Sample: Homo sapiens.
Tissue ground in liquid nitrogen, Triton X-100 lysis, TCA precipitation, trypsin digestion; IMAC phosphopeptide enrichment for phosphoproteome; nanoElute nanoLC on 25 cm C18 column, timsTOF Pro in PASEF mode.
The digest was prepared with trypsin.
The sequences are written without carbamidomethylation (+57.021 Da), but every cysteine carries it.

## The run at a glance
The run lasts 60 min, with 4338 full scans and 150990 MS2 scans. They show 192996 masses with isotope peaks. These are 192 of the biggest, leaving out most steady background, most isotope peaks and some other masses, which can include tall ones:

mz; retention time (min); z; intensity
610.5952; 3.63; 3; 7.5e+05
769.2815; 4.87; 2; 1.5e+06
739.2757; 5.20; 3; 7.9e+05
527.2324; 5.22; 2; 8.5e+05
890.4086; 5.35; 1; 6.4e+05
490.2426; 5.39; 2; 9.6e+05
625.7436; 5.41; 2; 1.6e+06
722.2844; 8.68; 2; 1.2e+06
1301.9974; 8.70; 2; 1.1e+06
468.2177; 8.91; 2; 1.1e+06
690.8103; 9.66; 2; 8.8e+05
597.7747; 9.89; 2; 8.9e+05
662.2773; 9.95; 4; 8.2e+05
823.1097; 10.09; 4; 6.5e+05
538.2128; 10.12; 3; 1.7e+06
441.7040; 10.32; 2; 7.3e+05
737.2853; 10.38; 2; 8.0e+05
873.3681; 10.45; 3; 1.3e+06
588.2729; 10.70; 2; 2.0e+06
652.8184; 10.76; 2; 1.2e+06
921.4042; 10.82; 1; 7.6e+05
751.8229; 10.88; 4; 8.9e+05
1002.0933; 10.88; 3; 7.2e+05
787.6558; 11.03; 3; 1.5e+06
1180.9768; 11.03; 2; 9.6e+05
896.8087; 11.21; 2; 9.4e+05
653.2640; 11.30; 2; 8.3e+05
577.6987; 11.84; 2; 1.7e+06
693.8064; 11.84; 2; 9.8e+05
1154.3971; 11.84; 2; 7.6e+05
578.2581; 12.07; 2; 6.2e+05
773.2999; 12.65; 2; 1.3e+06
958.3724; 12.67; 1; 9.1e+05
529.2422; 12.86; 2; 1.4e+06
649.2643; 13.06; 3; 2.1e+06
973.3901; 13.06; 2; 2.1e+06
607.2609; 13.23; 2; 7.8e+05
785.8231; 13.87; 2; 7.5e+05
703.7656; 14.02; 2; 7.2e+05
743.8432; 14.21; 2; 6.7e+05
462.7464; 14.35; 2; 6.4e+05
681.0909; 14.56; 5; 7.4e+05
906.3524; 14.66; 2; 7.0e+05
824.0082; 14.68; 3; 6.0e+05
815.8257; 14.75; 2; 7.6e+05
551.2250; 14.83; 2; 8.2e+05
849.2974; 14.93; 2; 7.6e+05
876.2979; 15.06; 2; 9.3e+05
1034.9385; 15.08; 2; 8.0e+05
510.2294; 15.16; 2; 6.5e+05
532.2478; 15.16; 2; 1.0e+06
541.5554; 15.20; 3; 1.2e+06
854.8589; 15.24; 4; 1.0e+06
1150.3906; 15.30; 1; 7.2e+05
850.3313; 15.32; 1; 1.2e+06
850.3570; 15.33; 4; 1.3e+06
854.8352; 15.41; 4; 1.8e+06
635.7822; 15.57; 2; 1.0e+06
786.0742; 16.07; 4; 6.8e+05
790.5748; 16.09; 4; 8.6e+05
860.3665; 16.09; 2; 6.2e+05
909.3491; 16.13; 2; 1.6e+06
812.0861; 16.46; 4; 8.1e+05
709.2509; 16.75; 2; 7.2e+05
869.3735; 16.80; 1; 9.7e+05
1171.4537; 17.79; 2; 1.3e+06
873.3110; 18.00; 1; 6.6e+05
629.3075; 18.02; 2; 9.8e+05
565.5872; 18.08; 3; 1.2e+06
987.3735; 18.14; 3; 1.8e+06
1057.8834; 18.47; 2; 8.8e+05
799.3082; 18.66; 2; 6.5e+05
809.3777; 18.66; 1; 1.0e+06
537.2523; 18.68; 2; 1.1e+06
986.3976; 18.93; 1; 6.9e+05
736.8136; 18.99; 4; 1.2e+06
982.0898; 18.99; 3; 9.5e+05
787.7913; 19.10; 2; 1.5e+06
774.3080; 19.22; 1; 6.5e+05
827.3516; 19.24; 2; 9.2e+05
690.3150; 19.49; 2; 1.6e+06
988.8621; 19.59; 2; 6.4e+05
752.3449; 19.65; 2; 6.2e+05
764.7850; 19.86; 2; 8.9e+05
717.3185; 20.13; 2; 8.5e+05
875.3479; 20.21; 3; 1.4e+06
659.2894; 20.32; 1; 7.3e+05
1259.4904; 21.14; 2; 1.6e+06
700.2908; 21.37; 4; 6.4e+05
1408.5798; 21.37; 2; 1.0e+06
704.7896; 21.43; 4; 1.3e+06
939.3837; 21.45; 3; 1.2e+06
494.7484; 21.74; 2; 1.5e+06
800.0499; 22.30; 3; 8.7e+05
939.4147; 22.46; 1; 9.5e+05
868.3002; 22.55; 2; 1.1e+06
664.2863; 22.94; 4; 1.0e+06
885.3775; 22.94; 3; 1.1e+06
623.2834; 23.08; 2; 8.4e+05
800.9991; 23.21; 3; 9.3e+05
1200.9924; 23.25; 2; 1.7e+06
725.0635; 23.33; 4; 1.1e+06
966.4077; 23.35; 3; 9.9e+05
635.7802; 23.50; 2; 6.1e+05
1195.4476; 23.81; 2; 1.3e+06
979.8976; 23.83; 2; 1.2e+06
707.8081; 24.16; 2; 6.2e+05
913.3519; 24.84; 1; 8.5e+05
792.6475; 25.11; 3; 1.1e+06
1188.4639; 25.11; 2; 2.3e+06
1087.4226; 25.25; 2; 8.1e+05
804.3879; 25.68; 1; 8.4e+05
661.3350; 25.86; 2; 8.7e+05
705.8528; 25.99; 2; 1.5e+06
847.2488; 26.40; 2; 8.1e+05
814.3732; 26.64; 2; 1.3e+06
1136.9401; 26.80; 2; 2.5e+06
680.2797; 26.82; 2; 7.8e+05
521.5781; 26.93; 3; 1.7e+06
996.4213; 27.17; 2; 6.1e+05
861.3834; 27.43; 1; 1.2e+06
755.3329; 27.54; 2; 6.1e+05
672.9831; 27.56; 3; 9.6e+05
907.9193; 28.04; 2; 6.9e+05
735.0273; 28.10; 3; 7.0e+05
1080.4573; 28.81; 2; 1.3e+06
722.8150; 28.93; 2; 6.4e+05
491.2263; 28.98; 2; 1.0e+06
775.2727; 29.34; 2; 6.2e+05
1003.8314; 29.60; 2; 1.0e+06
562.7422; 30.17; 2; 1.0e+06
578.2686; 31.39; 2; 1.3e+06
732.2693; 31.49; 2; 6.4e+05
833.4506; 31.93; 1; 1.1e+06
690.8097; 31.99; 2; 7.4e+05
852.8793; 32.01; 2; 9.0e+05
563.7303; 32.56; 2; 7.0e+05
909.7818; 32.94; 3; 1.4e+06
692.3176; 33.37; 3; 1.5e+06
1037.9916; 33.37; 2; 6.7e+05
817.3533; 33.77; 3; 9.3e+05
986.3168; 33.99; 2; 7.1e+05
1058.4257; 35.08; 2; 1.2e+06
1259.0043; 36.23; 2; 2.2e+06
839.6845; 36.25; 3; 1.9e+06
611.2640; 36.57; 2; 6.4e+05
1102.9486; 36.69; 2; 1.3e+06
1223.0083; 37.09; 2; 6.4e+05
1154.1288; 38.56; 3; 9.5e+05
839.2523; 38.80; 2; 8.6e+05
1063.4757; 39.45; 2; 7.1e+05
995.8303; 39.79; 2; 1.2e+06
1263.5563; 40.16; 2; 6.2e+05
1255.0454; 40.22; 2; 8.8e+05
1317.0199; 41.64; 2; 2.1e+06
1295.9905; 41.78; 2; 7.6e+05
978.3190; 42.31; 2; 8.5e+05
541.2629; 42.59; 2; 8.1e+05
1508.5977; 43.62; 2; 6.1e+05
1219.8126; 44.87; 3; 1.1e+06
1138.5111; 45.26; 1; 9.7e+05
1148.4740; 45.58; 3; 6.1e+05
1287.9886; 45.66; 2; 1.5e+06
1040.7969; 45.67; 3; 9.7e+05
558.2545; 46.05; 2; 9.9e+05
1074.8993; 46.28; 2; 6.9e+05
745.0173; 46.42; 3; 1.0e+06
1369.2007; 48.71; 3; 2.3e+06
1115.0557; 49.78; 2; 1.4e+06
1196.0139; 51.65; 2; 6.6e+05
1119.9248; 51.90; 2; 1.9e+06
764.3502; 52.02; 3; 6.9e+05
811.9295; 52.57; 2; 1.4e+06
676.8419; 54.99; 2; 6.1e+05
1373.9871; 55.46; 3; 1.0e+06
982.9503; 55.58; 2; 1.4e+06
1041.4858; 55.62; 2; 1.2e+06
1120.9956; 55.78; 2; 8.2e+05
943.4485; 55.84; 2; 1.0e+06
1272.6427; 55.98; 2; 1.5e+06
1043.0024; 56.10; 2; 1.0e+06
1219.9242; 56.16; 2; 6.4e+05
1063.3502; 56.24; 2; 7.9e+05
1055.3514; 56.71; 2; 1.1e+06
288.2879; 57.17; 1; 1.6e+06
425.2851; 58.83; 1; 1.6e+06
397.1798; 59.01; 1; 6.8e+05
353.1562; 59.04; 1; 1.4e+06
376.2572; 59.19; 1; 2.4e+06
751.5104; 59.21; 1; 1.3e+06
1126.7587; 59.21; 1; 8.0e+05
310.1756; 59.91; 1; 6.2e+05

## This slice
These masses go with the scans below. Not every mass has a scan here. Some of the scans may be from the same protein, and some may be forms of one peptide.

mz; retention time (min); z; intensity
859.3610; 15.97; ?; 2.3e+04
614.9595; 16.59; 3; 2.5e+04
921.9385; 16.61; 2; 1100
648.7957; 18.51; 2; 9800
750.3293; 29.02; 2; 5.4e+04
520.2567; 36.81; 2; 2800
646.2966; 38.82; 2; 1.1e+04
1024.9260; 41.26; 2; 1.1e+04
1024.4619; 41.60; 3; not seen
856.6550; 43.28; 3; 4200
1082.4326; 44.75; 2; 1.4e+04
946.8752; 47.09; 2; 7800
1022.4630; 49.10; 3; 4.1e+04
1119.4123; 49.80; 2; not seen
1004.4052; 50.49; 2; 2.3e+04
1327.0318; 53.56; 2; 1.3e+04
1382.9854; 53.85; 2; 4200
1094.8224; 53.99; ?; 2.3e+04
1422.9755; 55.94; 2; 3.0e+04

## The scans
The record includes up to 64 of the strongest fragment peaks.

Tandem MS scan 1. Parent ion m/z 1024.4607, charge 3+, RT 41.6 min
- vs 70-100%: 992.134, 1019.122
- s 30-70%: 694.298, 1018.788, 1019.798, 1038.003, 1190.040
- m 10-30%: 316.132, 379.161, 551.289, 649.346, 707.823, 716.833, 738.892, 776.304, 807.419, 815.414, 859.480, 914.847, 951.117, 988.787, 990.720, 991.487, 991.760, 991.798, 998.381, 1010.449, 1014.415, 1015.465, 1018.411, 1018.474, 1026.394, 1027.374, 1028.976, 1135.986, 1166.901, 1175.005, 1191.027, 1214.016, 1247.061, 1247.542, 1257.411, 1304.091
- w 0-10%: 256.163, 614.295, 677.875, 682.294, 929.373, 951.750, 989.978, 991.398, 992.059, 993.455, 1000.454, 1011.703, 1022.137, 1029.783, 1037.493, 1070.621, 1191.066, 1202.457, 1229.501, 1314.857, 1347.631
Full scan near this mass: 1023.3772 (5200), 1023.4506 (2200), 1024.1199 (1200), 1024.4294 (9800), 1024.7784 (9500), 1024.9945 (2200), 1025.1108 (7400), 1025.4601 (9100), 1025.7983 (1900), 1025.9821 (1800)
Best candidate: YGASSLN(deam)GCSPS(ph)PVHTMEQKPLQSLSSK
ID confidence: 65%
Lower-ranked matches: something else (confidence 35%)
Fragment ions: 379.161 -> b4 | 649.346 -> y6 | 694.298 -> b7 | 738.892 -> y13 2+ | 807.419 -> y14 2+ | 859.480 -> y8 | 991.798 -> precursor-H3PO4 3+ | 998.381 -> b10 | 1018.474 -> precursor-H2O 3+ | 1018.788 -> precursor-NH3 3+ | 1019.122 -> precursor-NH3 3+ 13C | 1028.976 -> y18-NH3 2+ | 1037.493 -> y18 2+ | 1247.061 -> y22 2+

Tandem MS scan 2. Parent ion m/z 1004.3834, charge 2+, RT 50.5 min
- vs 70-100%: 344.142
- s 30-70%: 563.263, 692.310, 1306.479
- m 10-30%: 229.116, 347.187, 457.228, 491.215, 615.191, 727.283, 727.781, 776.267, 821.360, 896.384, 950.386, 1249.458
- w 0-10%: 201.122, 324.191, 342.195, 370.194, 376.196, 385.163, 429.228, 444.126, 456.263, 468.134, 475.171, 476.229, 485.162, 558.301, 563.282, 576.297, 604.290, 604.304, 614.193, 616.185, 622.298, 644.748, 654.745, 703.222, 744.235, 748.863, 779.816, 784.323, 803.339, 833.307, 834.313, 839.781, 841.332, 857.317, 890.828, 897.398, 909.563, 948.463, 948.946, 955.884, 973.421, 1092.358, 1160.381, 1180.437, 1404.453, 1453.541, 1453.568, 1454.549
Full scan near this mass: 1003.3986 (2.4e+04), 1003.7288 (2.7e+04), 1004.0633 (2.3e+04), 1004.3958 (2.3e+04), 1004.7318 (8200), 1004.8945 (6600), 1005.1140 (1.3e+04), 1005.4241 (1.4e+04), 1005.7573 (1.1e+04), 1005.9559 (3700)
Best candidate: DIDLFGS(ph)DDEEESEEAK
ID confidence: 99%
Fragment ions: 201.122 -> a2 | 229.116 -> b2 | 344.142 -> b3 | 347.187 -> y3 | 429.228 -> a4 | 457.228 -> b4 | 476.229 -> y4 | 563.263 -> y5 | 576.297 -> a5 | 604.304 -> b5 | 692.310 -> y6 | 727.283 -> y13-H3PO4 2+ | 727.781 -> y13-H3PO4 2+ 13C | 776.267 -> y13 2+ | 803.339 -> y7-H2O | 821.360 -> y7 | 841.332 -> y15-H3PO4 2+ | 950.386 -> y8 | 1180.437 -> y10 | 1249.458 -> y11-H3PO4 | 1306.479 -> y12-H3PO4 | 1404.453 -> y12 | 1453.568 -> y13-H3PO4

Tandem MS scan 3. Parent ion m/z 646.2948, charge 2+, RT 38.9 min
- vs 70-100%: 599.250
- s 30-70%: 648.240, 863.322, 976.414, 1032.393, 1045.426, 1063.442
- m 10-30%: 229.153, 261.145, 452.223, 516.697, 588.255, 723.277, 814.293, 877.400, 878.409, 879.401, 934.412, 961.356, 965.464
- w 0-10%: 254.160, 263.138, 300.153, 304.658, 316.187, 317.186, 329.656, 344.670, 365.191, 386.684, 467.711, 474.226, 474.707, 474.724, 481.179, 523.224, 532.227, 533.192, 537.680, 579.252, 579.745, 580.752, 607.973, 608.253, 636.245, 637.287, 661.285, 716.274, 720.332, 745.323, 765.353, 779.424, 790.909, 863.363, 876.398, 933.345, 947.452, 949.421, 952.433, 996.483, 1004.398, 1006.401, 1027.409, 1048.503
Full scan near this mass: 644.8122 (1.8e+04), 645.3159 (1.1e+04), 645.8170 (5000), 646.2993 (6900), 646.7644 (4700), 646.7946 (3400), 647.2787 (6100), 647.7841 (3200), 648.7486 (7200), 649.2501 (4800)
Best candidate: RPES(ph)PSEISPI
ID confidence: 90%
Lower-ranked matches: RPESPS(ph)EISPI (confidence 5%)
The fragments leave the site open.
Fragment ions (first sequence): 229.153 -> y2 | 254.160 -> b2 | 316.187 -> y3 | 365.191 -> b3-H2O | 452.223 -> b4-H3PO4 | 523.224 -> b9-H2O 2+ | 532.227 -> b9 2+ | 580.752 -> b10 2+ | 637.287 -> precursor-H2O 2+ | 716.274 -> b6-H2O | 765.353 -> b7-H3PO4 | 863.322 -> b7 | 965.464 -> b9-H3PO4 | 976.414 -> b8 | 1045.426 -> b9-H2O | 1063.442 -> b9

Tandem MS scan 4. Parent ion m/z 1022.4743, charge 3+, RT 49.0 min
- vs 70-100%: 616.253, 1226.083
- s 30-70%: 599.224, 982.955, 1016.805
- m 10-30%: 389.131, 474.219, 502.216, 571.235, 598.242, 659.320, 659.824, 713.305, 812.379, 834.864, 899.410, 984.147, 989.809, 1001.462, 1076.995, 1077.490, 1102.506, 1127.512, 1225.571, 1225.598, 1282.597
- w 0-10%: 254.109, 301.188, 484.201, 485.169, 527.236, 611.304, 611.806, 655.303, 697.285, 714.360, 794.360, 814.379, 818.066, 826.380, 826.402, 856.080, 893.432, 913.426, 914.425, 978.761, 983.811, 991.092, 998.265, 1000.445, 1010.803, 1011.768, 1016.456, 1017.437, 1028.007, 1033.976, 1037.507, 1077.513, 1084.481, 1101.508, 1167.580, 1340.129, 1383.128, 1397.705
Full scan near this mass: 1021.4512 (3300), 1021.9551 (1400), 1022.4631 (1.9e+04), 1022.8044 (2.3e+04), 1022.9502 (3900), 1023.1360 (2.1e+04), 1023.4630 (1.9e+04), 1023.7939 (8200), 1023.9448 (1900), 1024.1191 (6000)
Best candidate: GTDDLNPVTSTPAKPSS(ph)PPPEFSFNTPGK
ID confidence: 40%
Lower-ranked matches: GTDDLNPVTSTPAKPSSPPPEFSFNT(ph)PGK (confidence 25%); GTDDLNPVTSTPAKPS(ph)SPPPEFSFNTPGK (confidence 15%); GTDDLNPVTSTPAKPSSPPPEFS(ph)FNTPGK (confidence 10%)
The fragments leave the site open.
Fragment ions (first sequence): 301.188 -> y3 | 389.131 -> b4 | 474.219 -> a5 | 484.201 -> b5-H2O | 502.216 -> b5 | 598.242 -> b6-H2O | 599.224 -> b6-NH3 | 616.253 -> b6 | 655.303 -> internal PPPEFS | 659.320 -> y12 2+ | 659.824 -> y12 2+ 13C | 713.305 -> b7 | 794.360 -> b8-H2O | 812.379 -> b8 | 834.864 -> y15 2+ | 913.426 -> b9 | 914.425 -> b18-H2O 2+ | 982.955 -> y18 2+ | 989.809 -> precursor-H3PO4 3+ | 1000.445 -> b10 | 1016.456 -> precursor-H2O 3+ | 1016.805 -> precursor-NH3 3+ | 1028.007 -> y20-H3PO4 2+ | 1076.995 -> y20 2+ | 1077.490 -> y20 2+ 13C | 1084.481 -> b11-NH3 | 1101.508 -> b11 | 1127.512 -> y21 2+ | 1225.598 -> y23 2+ | 1282.597 -> y24 2+ | 1383.128 -> b26 2+ | 1397.705 -> b14

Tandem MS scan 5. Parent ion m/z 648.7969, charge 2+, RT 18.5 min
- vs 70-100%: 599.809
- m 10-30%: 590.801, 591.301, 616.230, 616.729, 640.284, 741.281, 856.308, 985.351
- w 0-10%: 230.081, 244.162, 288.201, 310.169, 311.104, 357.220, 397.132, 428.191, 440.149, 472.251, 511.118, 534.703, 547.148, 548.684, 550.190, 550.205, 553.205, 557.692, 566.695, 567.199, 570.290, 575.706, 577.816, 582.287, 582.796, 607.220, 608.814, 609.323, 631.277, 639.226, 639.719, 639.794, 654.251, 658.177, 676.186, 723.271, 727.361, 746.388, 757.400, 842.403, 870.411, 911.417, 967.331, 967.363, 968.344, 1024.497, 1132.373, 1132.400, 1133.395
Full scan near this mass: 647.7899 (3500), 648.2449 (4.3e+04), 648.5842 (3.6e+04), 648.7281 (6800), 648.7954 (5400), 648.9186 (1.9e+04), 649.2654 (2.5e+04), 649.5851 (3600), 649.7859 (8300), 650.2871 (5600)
Best candidate: QALEREDS(ph)IR
ID confidence: 99%
Fragment ions: 288.201 -> y2 | 357.220 -> y3-H3PO4 | 428.191 -> y6 2+ | 472.251 -> y4-H3PO4 | 553.205 -> y4-NH3 | 599.809 -> precursor-H3PO4 2+ | 639.794 -> precursor-H2O 2+ | 640.284 -> precursor-NH3 2+ | 727.361 -> b6 | 757.400 -> y6-H3PO4 | 842.403 -> b7 | 911.417 -> b8-H3PO4 | 1024.497 -> b9-H3PO4

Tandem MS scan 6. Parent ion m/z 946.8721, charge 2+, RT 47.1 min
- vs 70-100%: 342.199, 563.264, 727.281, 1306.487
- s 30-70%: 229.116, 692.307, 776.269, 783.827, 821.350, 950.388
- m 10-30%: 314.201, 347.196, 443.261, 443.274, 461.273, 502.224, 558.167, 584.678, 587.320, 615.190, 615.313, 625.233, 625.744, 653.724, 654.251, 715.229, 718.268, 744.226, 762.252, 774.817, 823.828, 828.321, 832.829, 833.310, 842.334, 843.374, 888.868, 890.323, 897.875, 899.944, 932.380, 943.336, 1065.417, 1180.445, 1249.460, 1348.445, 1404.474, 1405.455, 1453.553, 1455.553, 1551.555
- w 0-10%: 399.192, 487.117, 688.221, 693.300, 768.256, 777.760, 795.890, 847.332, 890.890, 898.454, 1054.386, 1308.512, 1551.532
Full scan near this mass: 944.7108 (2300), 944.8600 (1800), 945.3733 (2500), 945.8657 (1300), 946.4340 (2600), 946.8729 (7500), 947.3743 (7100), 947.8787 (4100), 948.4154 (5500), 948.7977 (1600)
Against scan 2, this peptide measures about 115.02 Da lighter. The peaks in common include that scan's y3, y5, y6, y7, y8, y10, y12 and y13 2+. Shifted by that mass: scan 2's b3 to 229.116 (b2 here), b4 to 342.199 (b3 here).
Best candidate: IDLFGS(ph)DDEEESEEAK
ID confidence: 99%
Fragment ions: 229.116 -> b2 | 314.201 -> a3 | 342.199 -> b3 | 347.196 -> y3 | 487.117 -> internal FGS(ph)D | 563.264 -> y5 | 615.313 -> b6-H3PO4 | 625.233 -> y11-H3PO4 2+ | 692.307 -> y6 | 727.281 -> y13-H3PO4 2+ | 776.269 -> y13 2+ | 783.827 -> y14-H3PO4 2+ | 821.350 -> y7 | 828.321 -> b7 | 890.323 -> y15 2+ | 897.875 -> precursor-H3PO4 2+ | 932.380 -> y8-H2O | 943.336 -> b8 | 950.388 -> y8 | 1054.386 -> b9-H2O | 1065.417 -> y9 | 1180.445 -> y10 | 1249.460 -> y11-H3PO4 | 1306.487 -> y12-H3PO4 | 1404.474 -> y12 | 1453.553 -> y13-H3PO4 | 1551.532 -> y13

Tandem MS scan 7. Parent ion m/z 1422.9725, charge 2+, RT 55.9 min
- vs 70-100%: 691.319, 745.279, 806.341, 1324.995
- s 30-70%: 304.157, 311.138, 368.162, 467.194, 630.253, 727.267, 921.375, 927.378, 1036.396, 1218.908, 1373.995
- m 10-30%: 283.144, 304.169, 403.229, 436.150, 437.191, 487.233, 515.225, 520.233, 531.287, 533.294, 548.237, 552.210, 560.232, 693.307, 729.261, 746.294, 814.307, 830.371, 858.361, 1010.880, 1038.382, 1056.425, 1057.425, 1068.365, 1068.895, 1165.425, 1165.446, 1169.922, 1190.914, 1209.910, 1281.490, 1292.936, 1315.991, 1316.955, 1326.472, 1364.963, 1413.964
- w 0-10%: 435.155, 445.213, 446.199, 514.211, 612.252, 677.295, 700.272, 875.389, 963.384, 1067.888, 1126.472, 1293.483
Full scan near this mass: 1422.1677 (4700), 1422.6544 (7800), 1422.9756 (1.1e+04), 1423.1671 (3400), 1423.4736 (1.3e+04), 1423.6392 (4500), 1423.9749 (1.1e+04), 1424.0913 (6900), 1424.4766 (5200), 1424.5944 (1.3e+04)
Best candidate: YFGFDDLS(ph)ES(ph)EDDEDDDCQVER
ID confidence: 99%
Fragment ions: 283.144 -> a2 | 304.157 -> y2 | 311.138 -> b2 | 368.162 -> b3 | 403.229 -> y3 | 467.194 -> internal FGFD | 487.233 -> a4 | 515.225 -> b4 | 531.287 -> y4 | 612.252 -> b5-H2O | 630.253 -> b5 | 691.319 -> y5 | 727.267 -> b6-H2O | 745.279 -> b6 | 806.341 -> y6 | 830.371 -> a7 | 858.361 -> b7 | 921.375 -> y7 | 927.378 -> b8-H3PO4 | 1036.396 -> y8 | 1056.425 -> b9-H3PO4 | 1057.425 -> b9-H3PO4 13C | 1165.446 -> y9 | 1218.908 -> y20-H3PO4 2+ | 1373.995 -> precursor-H3PO4 2+ | 1413.964 -> precursor-H2O 2+

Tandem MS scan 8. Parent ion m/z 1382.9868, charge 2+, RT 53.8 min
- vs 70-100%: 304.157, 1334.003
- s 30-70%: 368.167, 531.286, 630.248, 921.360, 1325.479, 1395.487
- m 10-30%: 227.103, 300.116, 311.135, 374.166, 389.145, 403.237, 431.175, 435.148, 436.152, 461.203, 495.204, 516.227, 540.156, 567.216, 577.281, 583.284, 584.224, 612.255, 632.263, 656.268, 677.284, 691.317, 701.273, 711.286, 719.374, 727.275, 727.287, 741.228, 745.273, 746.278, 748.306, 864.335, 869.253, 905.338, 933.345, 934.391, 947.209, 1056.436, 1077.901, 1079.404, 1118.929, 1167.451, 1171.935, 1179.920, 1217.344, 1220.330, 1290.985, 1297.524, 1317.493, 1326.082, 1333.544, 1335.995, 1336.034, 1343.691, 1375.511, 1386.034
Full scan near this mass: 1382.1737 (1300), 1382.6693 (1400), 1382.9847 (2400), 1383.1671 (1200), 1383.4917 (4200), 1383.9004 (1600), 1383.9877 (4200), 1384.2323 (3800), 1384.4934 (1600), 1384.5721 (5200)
Against scan 7, this peptide measures about 79.97 Da lighter. The peaks in common include that scan's b2, b5, b6, y2, y4, y5 and y7.
Best candidate: YFGFDDLS(ph)ESEDDEDDDCQVER
ID confidence: 60%
Lower-ranked matches: YFGFDDLSES(ph)EDDEDDDCQVER (confidence 35%)
The fragments leave the site open.
Fragment ions (first sequence): 304.157 -> y2 | 311.135 -> b2 | 435.148 -> internal GFDD | 531.286 -> y4 | 630.248 -> b5 | 691.317 -> y5 | 727.275 -> b6-H2O | 745.273 -> b6 | 921.360 -> y7 | 1056.436 -> b9-H3PO4 | 1334.003 -> precursor-H3PO4 2+ | 1395.487 -> y11

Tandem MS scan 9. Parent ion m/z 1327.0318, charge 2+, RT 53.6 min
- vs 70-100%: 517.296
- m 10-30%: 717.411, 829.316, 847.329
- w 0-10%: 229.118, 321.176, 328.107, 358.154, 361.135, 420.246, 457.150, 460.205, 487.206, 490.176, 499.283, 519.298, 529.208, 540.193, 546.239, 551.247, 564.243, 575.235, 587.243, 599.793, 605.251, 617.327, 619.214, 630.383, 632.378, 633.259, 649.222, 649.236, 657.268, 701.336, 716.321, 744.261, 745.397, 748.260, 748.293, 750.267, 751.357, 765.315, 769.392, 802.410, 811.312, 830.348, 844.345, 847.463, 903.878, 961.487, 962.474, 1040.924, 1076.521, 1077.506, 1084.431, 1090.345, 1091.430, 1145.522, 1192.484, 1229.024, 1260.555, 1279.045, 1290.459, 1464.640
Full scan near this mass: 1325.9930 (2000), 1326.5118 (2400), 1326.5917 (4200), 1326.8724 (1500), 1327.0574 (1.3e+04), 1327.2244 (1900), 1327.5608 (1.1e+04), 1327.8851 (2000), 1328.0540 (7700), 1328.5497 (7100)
Best candidate: VEEESTGDPFGFDS(ph)DDESLPVSSK
ID confidence: 99%
Fragment ions: 229.118 -> b2 | 321.176 -> y3 | 358.154 -> b3 | 361.135 -> internal STGD | 420.246 -> y4 | 487.206 -> b4 | 499.283 -> y5-H2O | 517.296 -> y5 | 564.243 -> internal PFGFD | 630.383 -> y6 | 657.268 -> b6-H2O | 717.411 -> y7 | 829.316 -> b8-H2O | 847.329 -> b8 | 903.878 -> y16 2+ | 961.487 -> y9 | 1076.521 -> y10 | 1145.522 -> y11-H3PO4 | 1260.555 -> y12-H3PO4 | 1464.640 -> y14-H3PO4

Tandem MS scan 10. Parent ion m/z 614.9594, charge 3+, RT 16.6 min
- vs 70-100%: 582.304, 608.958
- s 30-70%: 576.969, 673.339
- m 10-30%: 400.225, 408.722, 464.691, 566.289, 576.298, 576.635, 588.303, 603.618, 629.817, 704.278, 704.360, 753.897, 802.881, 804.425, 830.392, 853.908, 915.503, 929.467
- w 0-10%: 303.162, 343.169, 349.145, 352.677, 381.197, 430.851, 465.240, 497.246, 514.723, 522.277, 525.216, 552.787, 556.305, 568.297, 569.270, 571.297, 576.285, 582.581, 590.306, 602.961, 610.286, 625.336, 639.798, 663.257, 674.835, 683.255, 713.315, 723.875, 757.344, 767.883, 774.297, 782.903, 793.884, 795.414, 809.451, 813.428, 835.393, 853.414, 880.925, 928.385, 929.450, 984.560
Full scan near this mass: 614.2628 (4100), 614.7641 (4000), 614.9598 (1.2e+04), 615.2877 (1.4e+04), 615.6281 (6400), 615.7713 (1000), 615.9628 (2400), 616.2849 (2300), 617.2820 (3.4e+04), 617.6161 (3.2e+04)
Best candidate: HTVVEHLVSHHS(ph)PQR
ID confidence: 90%
Lower-ranked matches: HTVVEHLVS(ph)HHSPQR (confidence 10%)
The fragments leave the site open.
Fragment ions (first sequence): 343.169 -> b6-H2O 2+ | 400.225 -> y3 | 408.722 -> b7 2+ | 464.691 -> y7 2+ | 465.240 -> y8-H3PO4 2+ | 566.289 -> b5 | 582.304 -> precursor-H3PO4 3+ | 590.306 -> y10-H3PO4 2+ | 608.958 -> precursor-H2O 3+ | 629.817 -> b11-H2O 2+ | 673.339 -> b12-H3PO4 2+ | 704.278 -> y5 | 704.360 -> y12-H3PO4 2+ | 713.315 -> b12-H2O 2+ | 753.897 -> y13-H3PO4 2+ | 793.884 -> y13-H2O 2+ | 802.881 -> y13 2+ | 804.425 -> y14-H3PO4 2+ | 830.392 -> y7-H3PO4 | 853.414 -> y14 2+ | 915.503 -> b8 | 928.385 -> y7 | 929.467 -> y8-H3PO4

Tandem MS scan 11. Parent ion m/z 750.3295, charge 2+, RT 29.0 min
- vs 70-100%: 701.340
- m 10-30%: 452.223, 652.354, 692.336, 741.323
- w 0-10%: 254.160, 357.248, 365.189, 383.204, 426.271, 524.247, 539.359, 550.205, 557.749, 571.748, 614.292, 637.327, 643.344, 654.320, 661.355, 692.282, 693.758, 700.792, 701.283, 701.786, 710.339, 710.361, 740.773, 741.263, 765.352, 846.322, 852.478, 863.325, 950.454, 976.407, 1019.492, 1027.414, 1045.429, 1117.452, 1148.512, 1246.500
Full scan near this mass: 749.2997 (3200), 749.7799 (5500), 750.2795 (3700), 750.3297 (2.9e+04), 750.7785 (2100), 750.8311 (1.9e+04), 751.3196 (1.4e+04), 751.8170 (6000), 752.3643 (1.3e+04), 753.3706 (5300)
Relative to scan 3, this peptide measures about 208.07 Da heavier. The peaks in common include that scan's b2, b7 and b8. Moved by the same mass: that scan's y3 to 524.247 (y4 here).
Best candidate: RPES(ph)PSEIS(ph)PIK
ID confidence: 99%
Fragment ions: 254.160 -> b2 | 357.248 -> y3 | 365.189 -> b3-H2O | 383.204 -> b3 | 426.271 -> y4-H3PO4 | 452.223 -> b4-H3PO4 | 524.247 -> y4 | 539.359 -> y5-H3PO4 | 550.205 -> b4 | 571.748 -> b10-H3PO4 2+ | 637.327 -> y5 | 701.340 -> precursor-H3PO4 2+ | 741.323 -> precursor-H2O 2+ | 765.352 -> b7-H3PO4 | 852.478 -> y8-H3PO4 | 863.325 -> b7 | 950.454 -> y8 | 976.407 -> b8 | 1019.492 -> y9-H3PO4 | 1045.429 -> b9-H3PO4 | 1117.452 -> y9 | 1148.512 -> y10-H3PO4 | 1246.500 -> y10

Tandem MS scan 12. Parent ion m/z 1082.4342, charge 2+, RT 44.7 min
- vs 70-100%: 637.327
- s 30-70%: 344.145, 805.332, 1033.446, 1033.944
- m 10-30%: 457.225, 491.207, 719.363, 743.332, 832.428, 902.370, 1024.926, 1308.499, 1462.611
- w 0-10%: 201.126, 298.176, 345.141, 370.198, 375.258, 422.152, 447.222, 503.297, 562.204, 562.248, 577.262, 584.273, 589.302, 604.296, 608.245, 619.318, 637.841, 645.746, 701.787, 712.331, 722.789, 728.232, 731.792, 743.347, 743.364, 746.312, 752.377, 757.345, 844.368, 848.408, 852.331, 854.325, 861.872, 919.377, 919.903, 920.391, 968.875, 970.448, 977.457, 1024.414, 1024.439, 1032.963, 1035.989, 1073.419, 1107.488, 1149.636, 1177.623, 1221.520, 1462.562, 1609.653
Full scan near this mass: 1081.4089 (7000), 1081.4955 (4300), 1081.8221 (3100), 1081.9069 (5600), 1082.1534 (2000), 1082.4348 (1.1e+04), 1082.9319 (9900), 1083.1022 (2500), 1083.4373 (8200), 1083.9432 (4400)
Compared with scan 2, the neutral mass is about 156.10 Da heavier. Recurring here: scan 2's b3, b4 and b5. Moved by the same mass, divided by the ion's charge: that scan's y3 to 503.297 (y4 here), y5 to 719.363 (y6 here), y6 to 848.408 (y7 here), y7 to 977.457 (y8 here), y13 2+ to 854.325 (y14 2+ here).
Best candidate: DIDLFGS(ph)DDEEESEEAKR
ID confidence: 99%
Fragment ions: 201.126 -> a2 | 344.145 -> b3 | 457.225 -> b4 | 503.297 -> y4 | 604.296 -> b5 | 719.363 -> y6 | 731.792 -> y13-H3PO4 2+ | 805.332 -> y14-H3PO4 2+ | 848.408 -> y7 | 854.325 -> y14 2+ | 861.872 -> y15-H3PO4 2+ | 919.377 -> y16-H3PO4 2+ | 977.457 -> y8 | 1024.926 -> y17 2+ | 1033.446 -> precursor-H3PO4 2+ | 1033.944 -> precursor-H3PO4 2+ 13C | 1073.419 -> precursor-H2O 2+ | 1221.520 -> y10 | 1462.611 -> y13-H3PO4 | 1609.653 -> y14-H3PO4

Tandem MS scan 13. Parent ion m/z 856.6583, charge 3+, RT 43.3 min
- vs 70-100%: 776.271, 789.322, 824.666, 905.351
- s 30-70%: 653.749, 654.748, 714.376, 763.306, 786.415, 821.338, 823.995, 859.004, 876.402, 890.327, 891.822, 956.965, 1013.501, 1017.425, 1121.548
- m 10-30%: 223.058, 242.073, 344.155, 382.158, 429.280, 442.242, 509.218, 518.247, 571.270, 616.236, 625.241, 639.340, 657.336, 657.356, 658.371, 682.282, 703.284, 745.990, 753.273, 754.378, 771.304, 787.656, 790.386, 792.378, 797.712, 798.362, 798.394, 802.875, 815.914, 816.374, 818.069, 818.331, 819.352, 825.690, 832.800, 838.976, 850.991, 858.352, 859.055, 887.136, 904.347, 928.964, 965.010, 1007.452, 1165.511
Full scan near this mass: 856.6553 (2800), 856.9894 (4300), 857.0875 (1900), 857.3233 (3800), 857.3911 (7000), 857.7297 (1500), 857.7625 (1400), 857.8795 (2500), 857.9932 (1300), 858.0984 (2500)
Best candidate: SKDDDDIDLFGS(ph)DDEEESEEAK
ID confidence: 45%
Lower-ranked matches: SKDDDDIDLFGSDDEEES(ph)EEAK (confidence 10%); something else (confidence 45%)
The fragments leave the site open.
Fragment ions (first sequence): 509.218 -> b9 2+ | 625.241 -> y11-H3PO4 2+ | 653.749 -> y12-H3PO4 2+ | 703.284 -> b13-H3PO4 2+ | 771.304 -> b7-H2O | 776.271 -> y13 2+ | 789.322 -> b7 | 821.338 -> y7 | 823.995 -> precursor-H3PO4 3+ | 832.800 -> y14 2+ | 850.991 -> precursor-NH3 3+ | 890.327 -> y15 2+ | 904.347 -> b8 | 1017.425 -> b9

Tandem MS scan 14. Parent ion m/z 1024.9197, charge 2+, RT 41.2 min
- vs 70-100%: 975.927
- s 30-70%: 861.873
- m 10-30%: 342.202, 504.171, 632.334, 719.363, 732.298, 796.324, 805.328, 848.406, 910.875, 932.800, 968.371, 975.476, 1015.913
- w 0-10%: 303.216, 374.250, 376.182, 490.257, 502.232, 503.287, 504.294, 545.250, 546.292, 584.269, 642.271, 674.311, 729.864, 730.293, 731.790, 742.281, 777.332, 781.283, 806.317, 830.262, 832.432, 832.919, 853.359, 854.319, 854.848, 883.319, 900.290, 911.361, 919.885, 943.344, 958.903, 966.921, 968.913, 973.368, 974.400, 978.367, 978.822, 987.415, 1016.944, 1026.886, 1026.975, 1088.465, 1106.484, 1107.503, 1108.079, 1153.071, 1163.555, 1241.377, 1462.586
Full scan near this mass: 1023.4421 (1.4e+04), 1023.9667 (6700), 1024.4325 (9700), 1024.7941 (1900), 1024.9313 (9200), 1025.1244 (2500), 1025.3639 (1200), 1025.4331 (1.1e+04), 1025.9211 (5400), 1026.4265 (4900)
Compared with scan 12, this peptide measures about 115.03 Da lighter. Shared peaks include that scan's y4, y6, y7 and y14 2+. Moved by the same mass: scan 12's b4 to 342.202 (b3 here), y10 to 1106.484 (y9 here).
Best candidate: IDLFGS(ph)DDEEESEEAKR
ID confidence: 99%
Fragment ions: 303.216 -> y2 | 342.202 -> b3 | 374.250 -> y3 | 376.182 -> internal DLF | 503.287 -> y4 | 546.292 -> b5 | 632.334 -> y5 | 719.363 -> y6 | 731.790 -> y13-H3PO4 2+ | 805.328 -> y14-H3PO4 2+ | 848.406 -> y7 | 854.319 -> y14 2+ | 861.873 -> y15-H3PO4 2+ | 910.875 -> y15 2+ | 943.344 -> b8 | 968.371 -> y16 2+ | 974.400 -> b9-H3PO4 | 975.927 -> precursor-H3PO4 2+ | 1015.913 -> precursor-H2O 2+ | 1088.465 -> y9-H2O | 1106.484 -> y9 | 1462.586 -> y13-H3PO4

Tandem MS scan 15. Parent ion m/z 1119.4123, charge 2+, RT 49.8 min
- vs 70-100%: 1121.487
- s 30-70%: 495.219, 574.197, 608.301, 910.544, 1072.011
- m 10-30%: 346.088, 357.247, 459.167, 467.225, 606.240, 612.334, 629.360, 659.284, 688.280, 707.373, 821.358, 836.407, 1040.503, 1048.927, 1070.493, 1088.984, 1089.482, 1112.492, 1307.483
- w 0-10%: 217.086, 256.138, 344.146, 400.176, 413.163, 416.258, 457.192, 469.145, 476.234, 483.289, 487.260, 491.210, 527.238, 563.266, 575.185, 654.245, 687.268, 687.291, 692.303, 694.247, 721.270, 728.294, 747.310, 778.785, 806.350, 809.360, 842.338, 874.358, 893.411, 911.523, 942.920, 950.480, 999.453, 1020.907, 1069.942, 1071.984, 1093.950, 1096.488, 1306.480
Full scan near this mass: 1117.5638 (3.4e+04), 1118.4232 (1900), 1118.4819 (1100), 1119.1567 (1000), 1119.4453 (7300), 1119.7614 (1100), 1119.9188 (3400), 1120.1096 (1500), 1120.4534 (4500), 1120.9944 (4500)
Relative to scan 2, the neutral mass is about 230.06 Da heavier. Recurring here: scan 2's y4, y5, y6 and y7. Shifted by that mass: scan 2's b2 to 459.167 (b4 here), b3 to 574.197 (b5 here), b4 to 687.291 (b6 here).
Best candidate: DDDIDLFGS(ph)DDEEESEEAK
ID confidence: 99%
Fragment ions: 346.088 -> b3 | 459.167 -> b4 | 476.234 -> y4 | 563.266 -> y5 | 574.197 -> b5 | 659.284 -> a6 | 687.291 -> b6 | 692.303 -> y6 | 821.358 -> y7 | 1306.480 -> y12-H3PO4 | 1307.483 -> y12-H3PO4 13C

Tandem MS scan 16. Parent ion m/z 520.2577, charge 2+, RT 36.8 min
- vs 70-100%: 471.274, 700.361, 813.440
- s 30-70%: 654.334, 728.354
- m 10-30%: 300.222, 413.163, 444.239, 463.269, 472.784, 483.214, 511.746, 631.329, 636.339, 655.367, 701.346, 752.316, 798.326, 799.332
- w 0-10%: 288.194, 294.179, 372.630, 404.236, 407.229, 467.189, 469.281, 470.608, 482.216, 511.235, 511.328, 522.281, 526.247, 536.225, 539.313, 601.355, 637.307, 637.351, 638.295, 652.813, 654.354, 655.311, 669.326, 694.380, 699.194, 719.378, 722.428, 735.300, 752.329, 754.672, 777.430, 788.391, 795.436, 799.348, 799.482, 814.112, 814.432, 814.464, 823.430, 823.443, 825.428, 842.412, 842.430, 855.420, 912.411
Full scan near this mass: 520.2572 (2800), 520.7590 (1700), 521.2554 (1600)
Best candidate: KIS(ph)LDDLR
ID confidence: 65%
Lower-ranked matches: something else (confidence 35%)
Fragment ions: 407.229 -> y7-H3PO4 2+ | 471.274 -> precursor-H3PO4 2+ | 511.746 -> precursor-NH3 2+ | 539.313 -> b5-H3PO4 | 631.329 -> y5 | 637.307 -> b5 | 654.354 -> b6-H3PO4 | 700.361 -> y6-H3PO4 | 735.300 -> b6-NH3 | 752.316 -> b6 | 798.326 -> y6 | 813.440 -> y7-H3PO4

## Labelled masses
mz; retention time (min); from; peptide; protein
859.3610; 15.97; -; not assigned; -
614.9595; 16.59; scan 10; HTVVEHLVSHHS(ph)PQR (site uncertain); ZNF362
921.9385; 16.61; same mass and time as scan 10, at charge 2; HTVVEHLVSHHS(ph)PQR (site uncertain); ZNF362
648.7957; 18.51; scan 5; QALEREDS(ph)IR; ANKRD50
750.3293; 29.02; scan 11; RPES(ph)PSEIS(ph)PIK; WAPL
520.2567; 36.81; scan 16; KIS(ph)LDDLR (uncertain); ANKRD50, if the peptide is right
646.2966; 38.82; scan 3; RPES(ph)PSEISPI (site uncertain); WAPL
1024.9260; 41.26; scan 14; IDLFGS(ph)DDEEESEEAKR; EEF1B2
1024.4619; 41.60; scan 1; YGASSLN(deam)GCSPS(ph)PVHTMEQKPLQSLSSK (uncertain); ANKRD50, if the peptide is right
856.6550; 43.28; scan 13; SKDDDDIDLFGS(ph)DDEEESEEAK (only a guess); EEF1B2, if the peptide is right
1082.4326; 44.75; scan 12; DIDLFGS(ph)DDEEESEEAKR; EEF1B2
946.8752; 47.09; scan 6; IDLFGS(ph)DDEEESEEAK; EEF1B2
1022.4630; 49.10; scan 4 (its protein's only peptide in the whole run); GTDDLNPVTSTPAKPSS(ph)PPPEFSFNTPGK (site uncertain); SLC30A6 (rests on one peptide)
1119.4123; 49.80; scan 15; DDDIDLFGS(ph)DDEEESEEAK; EEF1B2
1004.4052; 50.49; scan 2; DIDLFGS(ph)DDEEESEEAK; EEF1B2
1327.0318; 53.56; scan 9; VEEESTGDPFGFDS(ph)DDESLPVSSK; WAPL
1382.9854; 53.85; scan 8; YFGFDDLS(ph)ESEDDEDDDCQVER (site uncertain); WAPL
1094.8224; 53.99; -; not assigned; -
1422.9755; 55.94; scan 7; YFGFDDLS(ph)ES(ph)EDDEDDDCQVER; WAPL

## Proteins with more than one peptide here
- Scans 2, 6, 12, 14 and 15: 5 peptides of Elongation factor 1-beta (EEF1B2, P24534). These scans cover residues 98-117 of its 225 residues. Scan 13 may belong here too.
- Scans 3, 7, 8, 9 and 11: 4 peptides of Wings apart-like protein homolog (WAPL, Q7Z5K2). These scans cover residues 64-87, 218-229 and 452-473 of its 1190 residues.